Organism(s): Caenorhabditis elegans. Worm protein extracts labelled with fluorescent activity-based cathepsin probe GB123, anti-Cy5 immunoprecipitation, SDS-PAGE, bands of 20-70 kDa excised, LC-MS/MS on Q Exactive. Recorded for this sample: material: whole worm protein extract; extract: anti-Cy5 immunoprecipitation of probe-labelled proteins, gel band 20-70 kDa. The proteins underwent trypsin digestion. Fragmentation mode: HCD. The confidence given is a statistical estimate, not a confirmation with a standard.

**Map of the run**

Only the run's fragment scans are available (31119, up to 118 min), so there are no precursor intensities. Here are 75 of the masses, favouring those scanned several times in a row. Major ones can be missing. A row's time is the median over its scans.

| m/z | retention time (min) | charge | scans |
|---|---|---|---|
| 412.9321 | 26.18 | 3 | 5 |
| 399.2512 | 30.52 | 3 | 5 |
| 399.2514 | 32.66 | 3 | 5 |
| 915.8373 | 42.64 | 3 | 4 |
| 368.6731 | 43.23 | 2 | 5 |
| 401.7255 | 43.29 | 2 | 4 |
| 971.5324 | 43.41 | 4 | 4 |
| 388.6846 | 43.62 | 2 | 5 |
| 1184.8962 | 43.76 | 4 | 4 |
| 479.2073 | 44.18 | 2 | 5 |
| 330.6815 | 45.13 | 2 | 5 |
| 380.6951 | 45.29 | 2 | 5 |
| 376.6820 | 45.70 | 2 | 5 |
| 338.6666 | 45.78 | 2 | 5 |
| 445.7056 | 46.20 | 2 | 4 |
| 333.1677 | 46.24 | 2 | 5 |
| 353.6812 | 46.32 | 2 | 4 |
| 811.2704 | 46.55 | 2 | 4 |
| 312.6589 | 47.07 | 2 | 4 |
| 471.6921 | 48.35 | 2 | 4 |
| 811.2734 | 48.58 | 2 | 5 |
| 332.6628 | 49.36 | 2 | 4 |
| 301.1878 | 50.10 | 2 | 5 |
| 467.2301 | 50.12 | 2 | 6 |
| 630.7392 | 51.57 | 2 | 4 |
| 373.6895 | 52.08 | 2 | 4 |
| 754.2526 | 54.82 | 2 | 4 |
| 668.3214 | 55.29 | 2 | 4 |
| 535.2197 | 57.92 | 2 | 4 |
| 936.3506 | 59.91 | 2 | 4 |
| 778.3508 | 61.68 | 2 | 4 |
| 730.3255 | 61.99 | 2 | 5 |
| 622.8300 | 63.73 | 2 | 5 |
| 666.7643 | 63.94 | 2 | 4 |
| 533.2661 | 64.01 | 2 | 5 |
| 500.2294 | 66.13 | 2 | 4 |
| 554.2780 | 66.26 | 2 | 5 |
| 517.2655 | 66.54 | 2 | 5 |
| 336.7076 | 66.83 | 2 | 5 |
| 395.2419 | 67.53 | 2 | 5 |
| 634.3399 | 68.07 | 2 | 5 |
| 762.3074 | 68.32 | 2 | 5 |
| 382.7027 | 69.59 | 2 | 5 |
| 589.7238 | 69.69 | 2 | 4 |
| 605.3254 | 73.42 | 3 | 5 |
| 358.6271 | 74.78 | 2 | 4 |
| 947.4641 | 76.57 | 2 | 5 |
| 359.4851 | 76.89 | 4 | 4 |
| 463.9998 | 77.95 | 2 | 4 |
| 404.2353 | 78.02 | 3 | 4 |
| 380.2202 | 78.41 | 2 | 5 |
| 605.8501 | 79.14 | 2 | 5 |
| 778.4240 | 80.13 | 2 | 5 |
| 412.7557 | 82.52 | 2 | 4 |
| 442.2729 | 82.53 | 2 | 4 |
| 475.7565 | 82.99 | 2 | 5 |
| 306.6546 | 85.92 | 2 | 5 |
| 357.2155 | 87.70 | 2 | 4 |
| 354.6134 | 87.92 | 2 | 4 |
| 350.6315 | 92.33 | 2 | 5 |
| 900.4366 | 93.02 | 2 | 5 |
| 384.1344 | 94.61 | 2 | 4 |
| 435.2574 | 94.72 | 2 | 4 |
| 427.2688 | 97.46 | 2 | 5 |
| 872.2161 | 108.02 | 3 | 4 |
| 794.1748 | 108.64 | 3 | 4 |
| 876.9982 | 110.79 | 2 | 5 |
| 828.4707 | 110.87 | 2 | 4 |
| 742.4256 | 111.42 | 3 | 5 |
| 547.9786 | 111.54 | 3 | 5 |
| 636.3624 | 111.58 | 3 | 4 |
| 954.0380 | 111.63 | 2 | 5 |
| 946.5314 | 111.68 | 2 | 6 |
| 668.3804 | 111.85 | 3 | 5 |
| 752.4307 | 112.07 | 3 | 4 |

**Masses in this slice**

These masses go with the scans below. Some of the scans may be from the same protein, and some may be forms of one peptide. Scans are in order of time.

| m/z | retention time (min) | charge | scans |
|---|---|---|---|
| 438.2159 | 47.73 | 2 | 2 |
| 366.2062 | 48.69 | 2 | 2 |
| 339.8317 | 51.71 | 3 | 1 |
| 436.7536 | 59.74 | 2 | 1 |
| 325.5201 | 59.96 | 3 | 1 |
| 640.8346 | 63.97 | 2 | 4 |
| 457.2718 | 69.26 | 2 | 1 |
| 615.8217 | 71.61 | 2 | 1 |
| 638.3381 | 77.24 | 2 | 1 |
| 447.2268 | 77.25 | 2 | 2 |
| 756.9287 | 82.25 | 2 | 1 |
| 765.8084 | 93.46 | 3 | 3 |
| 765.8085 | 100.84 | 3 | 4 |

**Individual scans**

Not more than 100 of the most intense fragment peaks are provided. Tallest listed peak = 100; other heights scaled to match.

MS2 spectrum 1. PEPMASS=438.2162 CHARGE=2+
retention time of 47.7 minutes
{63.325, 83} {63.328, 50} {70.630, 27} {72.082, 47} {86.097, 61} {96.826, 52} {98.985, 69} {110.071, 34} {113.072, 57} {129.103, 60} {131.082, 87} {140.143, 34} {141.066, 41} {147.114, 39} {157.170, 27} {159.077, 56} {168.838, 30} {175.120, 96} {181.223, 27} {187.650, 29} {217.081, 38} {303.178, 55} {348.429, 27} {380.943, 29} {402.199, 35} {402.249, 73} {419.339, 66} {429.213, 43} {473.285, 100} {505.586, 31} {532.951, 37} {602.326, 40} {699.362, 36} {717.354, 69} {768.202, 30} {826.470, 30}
Annotation: 175.120 (y1) | 303.178 (y2) | 402.249 (y3) | 473.285 (y4) | 602.326 (y5) | 717.354 (y6) | 159.077 (b2) | 141.066 (b2-H2O) | 131.082 (a2) | 429.213 (precursor-H2O++) | 217.081 (internal-TD) | 72.082 (imm(V))
Match: GTDEAVQR
ID confidence: near certain, 99%
Could also be: none in contention
Source protein: T-complex protein 1 subunit theta (cct-8, Q9N358)

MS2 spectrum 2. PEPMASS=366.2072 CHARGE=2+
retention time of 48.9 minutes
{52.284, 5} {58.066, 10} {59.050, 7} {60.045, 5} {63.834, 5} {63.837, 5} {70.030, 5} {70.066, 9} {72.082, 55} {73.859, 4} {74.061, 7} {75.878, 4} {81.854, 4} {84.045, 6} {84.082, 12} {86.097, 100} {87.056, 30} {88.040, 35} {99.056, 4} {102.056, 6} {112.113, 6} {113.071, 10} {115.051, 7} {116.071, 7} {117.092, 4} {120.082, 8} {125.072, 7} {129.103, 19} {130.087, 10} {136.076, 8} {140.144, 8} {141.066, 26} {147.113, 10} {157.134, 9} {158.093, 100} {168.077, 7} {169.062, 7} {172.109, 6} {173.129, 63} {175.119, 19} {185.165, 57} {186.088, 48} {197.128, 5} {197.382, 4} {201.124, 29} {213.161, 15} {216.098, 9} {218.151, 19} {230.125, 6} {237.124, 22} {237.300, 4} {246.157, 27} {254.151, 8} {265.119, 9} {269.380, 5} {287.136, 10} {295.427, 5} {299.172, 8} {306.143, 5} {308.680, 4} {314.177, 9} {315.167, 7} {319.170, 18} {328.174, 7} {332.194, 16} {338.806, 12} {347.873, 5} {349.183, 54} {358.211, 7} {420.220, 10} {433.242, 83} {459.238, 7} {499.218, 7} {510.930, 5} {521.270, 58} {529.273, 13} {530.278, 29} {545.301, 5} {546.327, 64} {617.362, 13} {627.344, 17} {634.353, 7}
Annotation: 147.113 (y1) | 218.151 (y2) | 332.194 (y3) | 433.242 (y4) | 546.327 (y5) | 617.362 (y6) | 186.088 (b2) | 299.172 (b3) | 129.103 (y1-H2O) | 130.087 (y1-NH3) | 201.124 (y2-NH3) | 315.167 (y3-NH3) | 168.077 (b2-H2O) | 169.062 (b2-NH3) | 87.056 (a1) | 158.093 (a2) | 287.136 (internal-TNA) | 74.061 (imm(T)) | 84.082 (imm(K-NH3)) | 86.097 (imm(L/I))
Match: NAITNAK
ID confidence: near certain, 99%
Could also be: none in contention
Source protein: Acetyl-CoA hydrolase (acer-1, Q18599)

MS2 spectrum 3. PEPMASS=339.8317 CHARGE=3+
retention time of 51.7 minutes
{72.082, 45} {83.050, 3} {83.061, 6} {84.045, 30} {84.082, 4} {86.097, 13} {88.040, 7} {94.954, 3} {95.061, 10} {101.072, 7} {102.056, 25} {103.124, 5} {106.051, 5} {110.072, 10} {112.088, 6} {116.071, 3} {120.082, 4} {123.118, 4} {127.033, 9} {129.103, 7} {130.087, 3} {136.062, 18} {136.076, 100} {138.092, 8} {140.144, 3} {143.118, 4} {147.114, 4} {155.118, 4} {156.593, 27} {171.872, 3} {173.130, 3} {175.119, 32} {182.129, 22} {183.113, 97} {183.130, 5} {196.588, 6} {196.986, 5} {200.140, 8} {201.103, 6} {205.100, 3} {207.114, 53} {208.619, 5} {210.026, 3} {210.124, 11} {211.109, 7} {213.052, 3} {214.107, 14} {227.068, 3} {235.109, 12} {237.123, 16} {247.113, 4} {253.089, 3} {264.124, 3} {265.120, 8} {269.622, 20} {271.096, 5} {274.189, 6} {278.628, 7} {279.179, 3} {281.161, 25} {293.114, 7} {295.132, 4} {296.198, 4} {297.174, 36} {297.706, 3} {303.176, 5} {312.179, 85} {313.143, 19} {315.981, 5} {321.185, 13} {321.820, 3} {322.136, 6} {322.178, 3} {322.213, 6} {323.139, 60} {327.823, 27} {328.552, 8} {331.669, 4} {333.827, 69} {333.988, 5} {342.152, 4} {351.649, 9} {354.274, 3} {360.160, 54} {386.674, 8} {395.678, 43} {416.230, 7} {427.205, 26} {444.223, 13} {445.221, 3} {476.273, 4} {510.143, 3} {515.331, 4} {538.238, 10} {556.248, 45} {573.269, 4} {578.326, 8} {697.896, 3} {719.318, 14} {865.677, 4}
Annotation: 175.119 (y1) | 312.179 (y2) | 156.593 (y2++) | 427.205 (y3) | 214.107 (y3++) | 556.248 (y4) | 278.628 (y4++) | 719.318 (y5) | 360.160 (y5++) | 395.678 (y6++) | 264.124 (y6+++) | 205.100 (y3-H2O++) | 538.238 (y4-H2O) | 269.622 (y4-H2O++) | 351.649 (y5-NH3++) | 386.674 (y6-H2O++) | 210.124 (b2-H2O) | 211.109 (b2-NH3) | 281.161 (b3-H2O) | 444.223 (b4-H2O) | 573.269 (b5-H2O) | 101.072 (a1) | 200.140 (a2) | 333.827 (precursor-H2O+++) | 207.114 (internal-AY-CO) | 235.109 (internal-AY) | 265.120 (internal-YE-CO) | 293.114 (internal-YE) | 72.082 (imm(V)) | 84.045 (imm(E-H2O)) | 88.040 (imm(D)) | 102.056 (imm(E)) | 110.072 (imm(H)) | 112.088 (imm(R-NH3)) | 136.076 (imm(Y))
Match: QVAYEDHR
ID confidence: near certain, 99%
Could also be: none in contention
Source protein: Glutathione S-transferase P (gst-1, P10299)

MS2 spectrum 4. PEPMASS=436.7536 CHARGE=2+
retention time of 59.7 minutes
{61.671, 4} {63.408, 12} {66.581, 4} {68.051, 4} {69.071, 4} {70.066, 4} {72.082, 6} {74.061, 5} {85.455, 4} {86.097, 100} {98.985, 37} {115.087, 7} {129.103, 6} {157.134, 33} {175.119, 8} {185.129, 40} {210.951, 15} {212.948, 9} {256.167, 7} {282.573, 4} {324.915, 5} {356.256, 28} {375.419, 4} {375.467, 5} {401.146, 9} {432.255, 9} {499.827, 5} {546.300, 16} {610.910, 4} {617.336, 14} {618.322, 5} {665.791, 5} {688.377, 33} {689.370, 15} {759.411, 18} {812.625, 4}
Annotation: 175.119 (y1) | 432.255 (y4) | 546.300 (y5) | 617.336 (y6) | 688.377 (y7) | 759.411 (y8) | 185.129 (b2) | 256.167 (b3) | 157.134 (a2) | 86.097 (imm(L/I))
Match: IAAANGLSR
ID confidence: near certain, 99%
Could also be: none in contention
Source protein: phosphoglucomutase (alpha-D-glucose-1,6-bisphosphate-dependent) (pgm-1, Q21742)

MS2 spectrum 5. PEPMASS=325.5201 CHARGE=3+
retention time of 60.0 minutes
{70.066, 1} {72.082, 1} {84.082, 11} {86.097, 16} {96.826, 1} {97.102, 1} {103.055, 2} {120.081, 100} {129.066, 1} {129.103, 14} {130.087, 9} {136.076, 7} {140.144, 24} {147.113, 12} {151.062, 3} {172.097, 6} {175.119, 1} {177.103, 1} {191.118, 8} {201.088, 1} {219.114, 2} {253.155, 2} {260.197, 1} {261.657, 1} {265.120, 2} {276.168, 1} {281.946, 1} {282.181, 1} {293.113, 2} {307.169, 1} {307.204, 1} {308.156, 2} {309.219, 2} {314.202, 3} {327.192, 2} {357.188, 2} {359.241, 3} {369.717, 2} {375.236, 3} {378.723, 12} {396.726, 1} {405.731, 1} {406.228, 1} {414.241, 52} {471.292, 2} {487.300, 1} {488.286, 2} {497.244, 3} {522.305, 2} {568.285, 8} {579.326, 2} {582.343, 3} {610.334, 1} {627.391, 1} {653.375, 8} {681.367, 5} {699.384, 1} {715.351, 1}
Annotation: 147.113 (y1) | 260.197 (y2) | 471.292 (y4) | 627.391 (y5) | 314.202 (y5++) | 378.723 (y6++) | 414.241 (y7++) | 219.114 (b2) | 715.351 (b6) | 129.103 (y1-H2O) | 130.087 (y1-NH3) | 369.717 (y6-H2O++) | 405.731 (y7-NH3++) | 191.118 (a2) | 201.088 (internal-AE) | 357.188 (internal-AER) | 497.244 (internal-ERPN) | 70.066 (imm(P)) | 84.082 (imm(K-NH3)) | 86.097 (imm(L/I)) | 120.081 (imm(F))
Match: FAERPNIK
ID confidence: near certain, 99%
Could also be: none in contention
Source protein: Glutathione S-transferase P (gst-1, P10299)

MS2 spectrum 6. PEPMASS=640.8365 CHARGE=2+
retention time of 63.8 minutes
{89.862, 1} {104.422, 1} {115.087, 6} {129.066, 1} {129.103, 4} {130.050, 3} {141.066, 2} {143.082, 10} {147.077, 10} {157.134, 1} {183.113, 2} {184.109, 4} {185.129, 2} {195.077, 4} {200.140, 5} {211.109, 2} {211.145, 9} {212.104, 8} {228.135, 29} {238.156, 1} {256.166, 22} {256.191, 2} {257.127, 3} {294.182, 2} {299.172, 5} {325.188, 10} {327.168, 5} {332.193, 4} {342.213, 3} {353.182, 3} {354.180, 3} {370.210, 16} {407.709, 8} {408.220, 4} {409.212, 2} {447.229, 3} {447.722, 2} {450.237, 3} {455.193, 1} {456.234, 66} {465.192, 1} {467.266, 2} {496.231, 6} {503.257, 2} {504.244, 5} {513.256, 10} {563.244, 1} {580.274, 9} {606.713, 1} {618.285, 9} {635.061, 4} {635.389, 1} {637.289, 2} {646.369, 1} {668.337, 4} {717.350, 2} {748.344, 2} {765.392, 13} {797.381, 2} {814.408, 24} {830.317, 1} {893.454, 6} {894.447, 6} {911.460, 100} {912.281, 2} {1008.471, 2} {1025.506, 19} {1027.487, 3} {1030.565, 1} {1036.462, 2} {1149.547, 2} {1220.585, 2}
Annotation: 147.077 (y1) | 332.193 (y3) | 504.244 (y5) | 618.285 (y6) | 717.350 (y7) | 814.408 (y8) | 407.709 (y8++) | 911.460 (y9) | 456.234 (y9++) | 1025.506 (y10) | 513.256 (y10++) | 143.082 (b2) | 256.166 (b3) | 370.210 (b4) | 467.266 (b5) | 129.066 (y1-H2O) | 130.050 (y1-NH3) | 797.381 (y8-NH3) | 447.722 (y9-NH3++) | 1008.471 (y10-NH3) | 238.156 (b3-H2O) | 353.182 (b4-NH3) | 450.237 (b5-NH3) | 115.087 (a2) | 342.213 (a4) | 157.134 (internal-AI-CO) | 184.109 (internal-NP-CO) | 185.129 (internal-AI) | 200.140 (internal-IN-CO) | 212.104 (internal-NP) | 228.135 (internal-IN) | 294.182 (internal-PPV) | 299.172 (internal-AIN) | 325.188 (internal-INP) | 580.274 (internal-PPVNGN[+0.9840])
Match: AAINPPVNGN[+0.9840]GKQ
ID confidence: very likely, 85%
Could also be: AAINPPVN[+0.9840]GNGKQ (long shot, 10%)
The peaks do not settle the modification site.
Source protein: Glutathione S-transferase P (gst-1, P10299)

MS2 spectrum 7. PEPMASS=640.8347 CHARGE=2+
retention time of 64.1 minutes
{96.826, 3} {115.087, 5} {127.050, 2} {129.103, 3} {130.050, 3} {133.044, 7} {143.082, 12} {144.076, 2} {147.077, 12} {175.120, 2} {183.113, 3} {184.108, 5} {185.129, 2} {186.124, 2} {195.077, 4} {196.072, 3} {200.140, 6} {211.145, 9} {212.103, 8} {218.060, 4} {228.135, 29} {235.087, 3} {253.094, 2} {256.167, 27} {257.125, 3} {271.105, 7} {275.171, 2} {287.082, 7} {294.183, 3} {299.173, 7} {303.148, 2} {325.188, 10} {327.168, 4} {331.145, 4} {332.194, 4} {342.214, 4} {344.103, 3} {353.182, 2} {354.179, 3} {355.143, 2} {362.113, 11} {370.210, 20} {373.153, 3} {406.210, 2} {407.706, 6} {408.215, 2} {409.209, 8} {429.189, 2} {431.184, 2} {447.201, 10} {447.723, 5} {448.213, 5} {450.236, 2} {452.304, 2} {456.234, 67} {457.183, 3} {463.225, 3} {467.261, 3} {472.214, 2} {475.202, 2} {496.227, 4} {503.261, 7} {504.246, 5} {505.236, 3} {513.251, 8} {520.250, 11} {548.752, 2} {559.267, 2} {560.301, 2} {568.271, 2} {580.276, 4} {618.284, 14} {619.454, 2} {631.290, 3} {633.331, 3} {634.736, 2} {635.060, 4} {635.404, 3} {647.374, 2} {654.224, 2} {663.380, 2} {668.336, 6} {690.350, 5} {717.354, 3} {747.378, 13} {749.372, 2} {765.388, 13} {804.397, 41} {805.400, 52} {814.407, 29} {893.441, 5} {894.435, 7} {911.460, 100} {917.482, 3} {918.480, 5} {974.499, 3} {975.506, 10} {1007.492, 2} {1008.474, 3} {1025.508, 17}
The same precursor as scan 6 and at about the same time. A modification may sit on another residue here, which would move the fragments between the two sites. Shared peaks include that scan's y6, y7, y8, y8++, y9, y9++, y10 and y10++.
Annotation: 147.077 (y1) | 275.171 (y2) | 332.194 (y3) | 503.261 (y5) | 618.284 (y6) | 717.354 (y7) | 814.407 (y8) | 407.706 (y8++) | 911.460 (y9) | 456.234 (y9++) | 1025.508 (y10) | 513.251 (y10++) | 143.082 (b2) | 256.167 (b3) | 370.210 (b4) | 467.261 (b5) | 663.380 (b7) | 130.050 (y1-NH3) | 894.435 (y9-NH3) | 447.723 (y9-NH3++) | 1008.474 (y10-NH3) | 353.182 (b4-NH3) | 450.236 (b5-NH3) | 115.087 (a2) | 342.214 (a4) | 184.108 (internal-NP-CO) | 185.129 (internal-AI) | 186.124 (internal-GK) | 200.140 (internal-IN-CO) | 212.103 (internal-NP) | 228.135 (internal-IN) | 294.183 (internal-PPV) | 299.173 (internal-AIN) | 325.188 (internal-INP) | 409.209 (internal-PPVN[+0.9840]) | 580.276 (internal-PPVN[+0.9840]GN)
Match: AAINPPVN[+0.9840]GNGKQ
ID confidence: likely, 70%
Could also be: AAINPPVNGN[+0.9840]GKQ (long shot, 25%)
The peaks do not settle the modification site.
Source protein: Glutathione S-transferase P (gst-1, P10299)

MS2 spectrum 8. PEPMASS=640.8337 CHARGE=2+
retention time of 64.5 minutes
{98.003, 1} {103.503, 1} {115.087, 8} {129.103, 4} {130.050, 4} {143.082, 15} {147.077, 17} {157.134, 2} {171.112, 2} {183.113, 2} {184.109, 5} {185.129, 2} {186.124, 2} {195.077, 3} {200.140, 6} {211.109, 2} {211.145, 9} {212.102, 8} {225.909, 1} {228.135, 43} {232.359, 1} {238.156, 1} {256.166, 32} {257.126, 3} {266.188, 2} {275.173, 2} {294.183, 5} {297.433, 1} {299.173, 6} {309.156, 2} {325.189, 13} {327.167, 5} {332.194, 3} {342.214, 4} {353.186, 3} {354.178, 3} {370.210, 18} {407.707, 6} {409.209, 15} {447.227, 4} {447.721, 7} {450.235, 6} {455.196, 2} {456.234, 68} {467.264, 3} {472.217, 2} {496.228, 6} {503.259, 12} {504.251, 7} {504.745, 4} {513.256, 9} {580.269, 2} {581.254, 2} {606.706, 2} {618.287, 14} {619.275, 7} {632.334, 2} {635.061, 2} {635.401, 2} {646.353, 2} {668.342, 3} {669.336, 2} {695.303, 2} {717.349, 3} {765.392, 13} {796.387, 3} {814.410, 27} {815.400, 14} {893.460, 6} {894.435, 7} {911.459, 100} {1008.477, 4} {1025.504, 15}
The same precursor as scan 6. A modification may sit on another residue here, which would move the fragments between the two sites. The peaks in common include that scan's y6, y7, y8, y8++, y9, y9++, y10 and y10++.
Annotation: 147.077 (y1) | 275.173 (y2) | 332.194 (y3) | 503.259 (y5) | 618.287 (y6) | 717.349 (y7) | 814.410 (y8) | 407.707 (y8++) | 911.459 (y9) | 456.234 (y9++) | 1025.504 (y10) | 513.256 (y10++) | 143.082 (b2) | 256.166 (b3) | 370.210 (b4) | 467.264 (b5) | 130.050 (y1-NH3) | 894.435 (y9-NH3) | 447.721 (y9-NH3++) | 1008.477 (y10-NH3) | 504.745 (y10-NH3++) | 238.156 (b3-H2O) | 353.186 (b4-NH3) | 450.235 (b5-NH3) | 646.353 (b7-NH3) | 115.087 (a2) | 342.214 (a4) | 157.134 (internal-AI-CO) | 184.109 (internal-NP-CO) | 185.129 (internal-AI) | 186.124 (internal-GK) | 200.140 (internal-IN-CO) | 212.102 (internal-NP) | 228.135 (internal-IN) | 294.183 (internal-PPV) | 299.173 (internal-AIN) | 309.156 (internal-NPP) | 325.189 (internal-INP) | 409.209 (internal-PPVN[+0.9840])
Match: AAINPPVN[+0.9840]GNGKQ
ID confidence: likely, 70%
Could also be: AAINPPVNGN[+0.9840]GKQ (long shot, 30%)
The peaks do not settle the modification site.
Source protein: Glutathione S-transferase P (gst-1, P10299)

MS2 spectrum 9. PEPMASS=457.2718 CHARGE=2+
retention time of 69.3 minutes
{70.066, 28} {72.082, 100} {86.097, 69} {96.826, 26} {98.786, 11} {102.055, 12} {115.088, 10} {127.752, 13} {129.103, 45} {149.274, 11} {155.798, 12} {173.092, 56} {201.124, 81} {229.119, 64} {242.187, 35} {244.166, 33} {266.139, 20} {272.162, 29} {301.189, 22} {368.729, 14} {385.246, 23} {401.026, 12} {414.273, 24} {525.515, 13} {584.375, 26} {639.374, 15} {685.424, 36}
Annotation: 173.092 (y2) | 301.189 (y3) | 414.273 (y4) | 584.375 (y6) | 685.424 (y7) | 229.119 (b2) | 201.124 (a2) | 242.187 (internal-IK) | 272.162 (internal-TGI) | 385.246 (internal-TGII) | 70.066 (imm(P)) | 72.082 (imm(V)) | 86.097 (imm(L/I)) | 102.055 (imm(E))
Match: VETGIIKPG
ID confidence: near certain, 99%
Could also be: none in contention
Source protein: Elongation factor 1-alpha (eef-1A.1, P53013)

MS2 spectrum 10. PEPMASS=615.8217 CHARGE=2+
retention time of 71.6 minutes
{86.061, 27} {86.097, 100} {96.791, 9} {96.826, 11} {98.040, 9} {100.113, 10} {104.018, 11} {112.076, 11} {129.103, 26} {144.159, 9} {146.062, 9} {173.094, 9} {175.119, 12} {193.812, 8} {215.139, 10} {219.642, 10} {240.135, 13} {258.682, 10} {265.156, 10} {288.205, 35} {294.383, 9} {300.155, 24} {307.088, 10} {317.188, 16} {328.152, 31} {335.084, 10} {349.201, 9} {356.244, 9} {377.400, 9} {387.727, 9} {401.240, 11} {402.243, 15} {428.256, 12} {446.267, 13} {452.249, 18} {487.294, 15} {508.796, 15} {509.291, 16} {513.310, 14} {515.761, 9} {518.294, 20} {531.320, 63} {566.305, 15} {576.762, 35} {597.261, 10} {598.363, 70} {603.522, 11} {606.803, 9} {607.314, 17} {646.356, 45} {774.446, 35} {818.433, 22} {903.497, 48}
Annotation: 175.119 (y1) | 288.205 (y2) | 518.294 (y4) | 646.356 (y5) | 774.446 (y6) | 387.727 (y6++) | 903.497 (y7) | 452.249 (y7++) | 508.796 (y8++) | 566.305 (y9++) | 328.152 (b3) | 300.155 (a3) | 607.314 (precursor-NH3++) | 86.097 (imm(L/I))
Match: [+42.0106]-GDIEKQTEIR
ID confidence: near certain, 99%
Could also be: none in contention
Source protein: Large ribosomal subunit protein uL5B (rpl-11.2, Q19162)

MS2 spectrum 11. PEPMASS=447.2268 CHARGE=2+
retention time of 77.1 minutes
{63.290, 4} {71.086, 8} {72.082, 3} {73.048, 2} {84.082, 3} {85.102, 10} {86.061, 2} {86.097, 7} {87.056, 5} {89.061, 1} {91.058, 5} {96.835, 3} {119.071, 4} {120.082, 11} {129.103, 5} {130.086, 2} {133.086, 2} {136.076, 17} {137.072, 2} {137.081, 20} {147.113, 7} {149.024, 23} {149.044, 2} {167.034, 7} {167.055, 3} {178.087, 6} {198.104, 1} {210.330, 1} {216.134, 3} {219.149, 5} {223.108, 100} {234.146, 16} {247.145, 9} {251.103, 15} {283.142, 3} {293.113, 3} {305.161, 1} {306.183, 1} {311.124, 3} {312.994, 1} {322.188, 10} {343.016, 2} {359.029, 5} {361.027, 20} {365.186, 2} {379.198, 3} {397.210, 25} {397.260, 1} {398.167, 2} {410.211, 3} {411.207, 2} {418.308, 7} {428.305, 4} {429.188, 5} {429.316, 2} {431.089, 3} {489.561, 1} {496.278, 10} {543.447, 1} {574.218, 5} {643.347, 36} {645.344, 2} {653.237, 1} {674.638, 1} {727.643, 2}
Annotation: 147.113 (y1) | 234.146 (y2) | 397.210 (y3) | 496.278 (y4) | 643.347 (y5) | 251.103 (b2) | 129.103 (y1-H2O) | 130.086 (y1-NH3) | 216.134 (y2-H2O) | 379.198 (y3-H2O) | 223.108 (a2) | 219.149 (internal-FV-CO) | 247.145 (internal-FV) | 410.211 (internal-YFV) | 72.082 (imm(V)) | 84.082 (imm(K-NH3)) | 120.082 (imm(F)) | 136.076 (imm(Y))
Match: SYFVYSK
ID confidence: near certain, 99%
Could also be: none in contention

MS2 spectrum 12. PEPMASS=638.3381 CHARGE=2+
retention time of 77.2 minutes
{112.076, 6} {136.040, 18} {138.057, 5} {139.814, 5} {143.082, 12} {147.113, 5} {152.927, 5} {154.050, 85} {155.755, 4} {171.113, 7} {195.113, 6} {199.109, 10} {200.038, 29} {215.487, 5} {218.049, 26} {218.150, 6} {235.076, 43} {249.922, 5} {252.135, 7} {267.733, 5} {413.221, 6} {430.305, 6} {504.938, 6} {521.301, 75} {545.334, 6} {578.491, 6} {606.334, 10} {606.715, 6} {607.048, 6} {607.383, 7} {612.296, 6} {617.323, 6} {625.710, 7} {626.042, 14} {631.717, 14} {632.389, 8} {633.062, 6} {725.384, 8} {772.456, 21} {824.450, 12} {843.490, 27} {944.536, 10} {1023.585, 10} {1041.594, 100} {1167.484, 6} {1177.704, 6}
Annotation: 147.113 (y1) | 218.150 (y2) | 430.305 (y4) | 545.334 (y5) | 772.456 (y8) | 843.490 (y9) | 944.536 (y10) | 1041.594 (y11) | 521.301 (y11++) | 235.076 (b2) | 1023.585 (y11-H2O) | 606.334 (precursor-CH4SO++) | 171.113 (internal-AV) | 199.109 (internal-PT)
Match: SM[+15.9949]PTAGAVDLVAK
ID confidence: near certain, 99%
Could also be: none in contention
Source protein: phosphoglucomutase (alpha-D-glucose-1,6-bisphosphate-dependent) (pgm-1, Q21742)

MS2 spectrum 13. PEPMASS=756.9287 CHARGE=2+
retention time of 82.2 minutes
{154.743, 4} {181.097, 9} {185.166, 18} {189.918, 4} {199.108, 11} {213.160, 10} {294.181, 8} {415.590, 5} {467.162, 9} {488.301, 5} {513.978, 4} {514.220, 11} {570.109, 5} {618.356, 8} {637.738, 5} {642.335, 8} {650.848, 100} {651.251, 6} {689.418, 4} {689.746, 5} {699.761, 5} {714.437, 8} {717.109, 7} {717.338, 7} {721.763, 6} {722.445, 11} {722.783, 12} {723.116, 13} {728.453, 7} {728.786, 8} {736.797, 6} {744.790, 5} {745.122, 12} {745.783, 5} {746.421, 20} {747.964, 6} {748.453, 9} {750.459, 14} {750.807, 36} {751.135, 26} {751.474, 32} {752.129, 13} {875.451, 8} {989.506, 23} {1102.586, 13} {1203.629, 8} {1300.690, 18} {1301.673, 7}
Annotation: 618.356 (y6) | 746.421 (y8) | 875.451 (y9) | 989.506 (y10) | 1102.586 (y11) | 1203.629 (y12) | 1300.690 (y13) | 650.848 (y13++) | 213.160 (b2) | 642.335 (y13-NH3++) | 185.166 (a2) | 181.097 (internal-PT-H2O) | 199.108 (internal-PT)
Match: IVPTINEGAGVVTSR
ID confidence: near certain, 99%
Could also be: none in contention
Source protein: Acetyl-CoA hydrolase (acer-1, Q18599)

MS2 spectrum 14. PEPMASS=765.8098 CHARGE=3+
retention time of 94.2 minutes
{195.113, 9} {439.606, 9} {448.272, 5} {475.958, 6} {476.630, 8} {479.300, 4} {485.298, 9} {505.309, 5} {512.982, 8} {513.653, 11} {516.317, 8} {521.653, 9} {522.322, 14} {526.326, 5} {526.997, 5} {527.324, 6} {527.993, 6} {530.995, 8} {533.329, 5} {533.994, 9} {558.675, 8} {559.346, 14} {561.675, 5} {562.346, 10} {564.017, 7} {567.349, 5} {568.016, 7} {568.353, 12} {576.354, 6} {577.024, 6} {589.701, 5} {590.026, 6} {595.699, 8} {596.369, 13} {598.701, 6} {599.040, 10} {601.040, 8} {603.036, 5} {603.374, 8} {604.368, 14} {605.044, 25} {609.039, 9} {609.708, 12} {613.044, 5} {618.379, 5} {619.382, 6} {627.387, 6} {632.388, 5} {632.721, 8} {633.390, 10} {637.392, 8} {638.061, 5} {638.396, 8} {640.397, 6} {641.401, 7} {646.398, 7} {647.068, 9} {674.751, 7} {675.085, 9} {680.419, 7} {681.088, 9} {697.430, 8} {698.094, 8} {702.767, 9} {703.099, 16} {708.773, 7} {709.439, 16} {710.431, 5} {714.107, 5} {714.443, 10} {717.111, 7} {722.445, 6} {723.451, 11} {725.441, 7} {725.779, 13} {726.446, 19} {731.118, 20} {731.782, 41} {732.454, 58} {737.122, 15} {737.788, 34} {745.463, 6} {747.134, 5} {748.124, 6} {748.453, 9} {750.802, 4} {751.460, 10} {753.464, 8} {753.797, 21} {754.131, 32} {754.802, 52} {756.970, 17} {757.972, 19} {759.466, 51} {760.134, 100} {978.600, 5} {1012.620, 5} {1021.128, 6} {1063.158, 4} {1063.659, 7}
Annotation: 559.346 (y5) | 646.398 (y6) | 759.466 (y7) | 195.113 (b3++) | 638.396 (b11++) | 485.298 (y4-NH3)
Match: M[+15.9949]KLVSLLLLFTIFLSGLTLR at M+1
ID confidence: long shot, 25%
Could also be: none in contention
Source protein: Secreted protein (CELE_K03B8.11, Q7YWZ1), if the peptide is right

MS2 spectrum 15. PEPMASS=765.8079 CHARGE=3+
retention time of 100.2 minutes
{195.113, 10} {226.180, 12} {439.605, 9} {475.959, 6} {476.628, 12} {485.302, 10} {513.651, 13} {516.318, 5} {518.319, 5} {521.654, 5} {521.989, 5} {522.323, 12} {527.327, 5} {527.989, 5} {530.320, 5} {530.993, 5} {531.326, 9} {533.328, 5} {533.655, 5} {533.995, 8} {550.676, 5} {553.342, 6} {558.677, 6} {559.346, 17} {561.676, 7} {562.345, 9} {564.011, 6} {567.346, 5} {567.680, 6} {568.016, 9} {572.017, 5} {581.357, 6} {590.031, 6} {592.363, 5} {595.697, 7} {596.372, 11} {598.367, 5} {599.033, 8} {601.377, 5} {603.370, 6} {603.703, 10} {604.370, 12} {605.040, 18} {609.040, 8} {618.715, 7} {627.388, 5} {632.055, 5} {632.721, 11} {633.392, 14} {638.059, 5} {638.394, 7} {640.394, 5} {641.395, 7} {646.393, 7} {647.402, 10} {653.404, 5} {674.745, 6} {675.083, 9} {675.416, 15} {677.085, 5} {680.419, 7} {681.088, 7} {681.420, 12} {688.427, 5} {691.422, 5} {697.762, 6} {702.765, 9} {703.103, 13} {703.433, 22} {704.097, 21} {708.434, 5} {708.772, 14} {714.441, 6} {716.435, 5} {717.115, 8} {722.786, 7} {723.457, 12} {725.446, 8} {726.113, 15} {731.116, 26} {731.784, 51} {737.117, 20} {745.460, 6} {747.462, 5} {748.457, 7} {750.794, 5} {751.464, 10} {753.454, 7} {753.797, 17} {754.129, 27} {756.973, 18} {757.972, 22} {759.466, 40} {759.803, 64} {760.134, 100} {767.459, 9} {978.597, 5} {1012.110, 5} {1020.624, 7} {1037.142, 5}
Annotation: 559.346 (y5) | 646.393 (y6) | 759.466 (y7) | 747.462 (y13++) | 195.113 (b3++) | 638.394 (b11++) | 485.302 (y4-NH3) | 759.803 (precursor-NH3+++) | 647.402 (y6 M+1) | 760.134 (precursor-NH3+++ M+1)
Match: M[+15.9949]KLVSLLLLFTIFLSGLTLR at M+1
ID confidence: long shot, 30%
Could also be: none in contention
Source protein: Secreted protein (CELE_K03B8.11, Q7YWZ1), if the peptide is right

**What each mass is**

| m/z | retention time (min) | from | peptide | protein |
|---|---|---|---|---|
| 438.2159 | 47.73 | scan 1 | GTDEAVQR | cct-8 |
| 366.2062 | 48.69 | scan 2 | NAITNAK | acer-1 |
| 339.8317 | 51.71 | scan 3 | QVAYEDHR | gst-1 |
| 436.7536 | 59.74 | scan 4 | IAAANGLSR | pgm-1 |
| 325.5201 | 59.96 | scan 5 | FAERPNIK | gst-1 |
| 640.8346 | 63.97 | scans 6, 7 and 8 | AAINPPVNGN[+0.9840]GKQ (site uncertain) | gst-1 |
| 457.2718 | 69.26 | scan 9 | VETGIIKPG | eef-1A.1 |
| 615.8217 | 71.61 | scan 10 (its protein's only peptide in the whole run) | [+42.0106]-GDIEKQTEIR | rpl-11.2 (rests on one peptide) |
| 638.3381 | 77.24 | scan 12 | SM[+15.9949]PTAGAVDLVAK | pgm-1 |
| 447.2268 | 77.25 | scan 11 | SYFVYSK | - |
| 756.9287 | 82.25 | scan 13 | IVPTINEGAGVVTSR | acer-1 |
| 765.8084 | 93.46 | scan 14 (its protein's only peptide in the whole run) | M[+15.9949]KLVSLLLLFTIFLSGLTLR at M+1 (only a guess) | Secreted protein (Q7YWZ1), if the peptide is right (rests on one peptide) |
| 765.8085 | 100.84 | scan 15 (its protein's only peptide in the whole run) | M[+15.9949]KLVSLLLLFTIFLSGLTLR at M+1 (only a guess) | Secreted protein (Q7YWZ1), if the peptide is right (rests on one peptide) |

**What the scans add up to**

- Scans 2 and 13: 2 peptides of Acetyl-CoA hydrolase (acer-1, Q18599). These scans cover residues 285-291 and 403-417 of its 471 residues.
- Scans 3, 5, 6, 7 and 8: 3 peptides of Glutathione S-transferase P (gst-1, P10299). These scans cover residues 25-32, 182-189 and 196-208 of its 208 residues.
- Scans 4 and 12: 2 peptides of phosphoglucomutase (alpha-D-glucose-1,6-bisphosphate-dependent) (pgm-1, Q21742). These scans cover residues 77-85 and 340-352 of its 568 residues.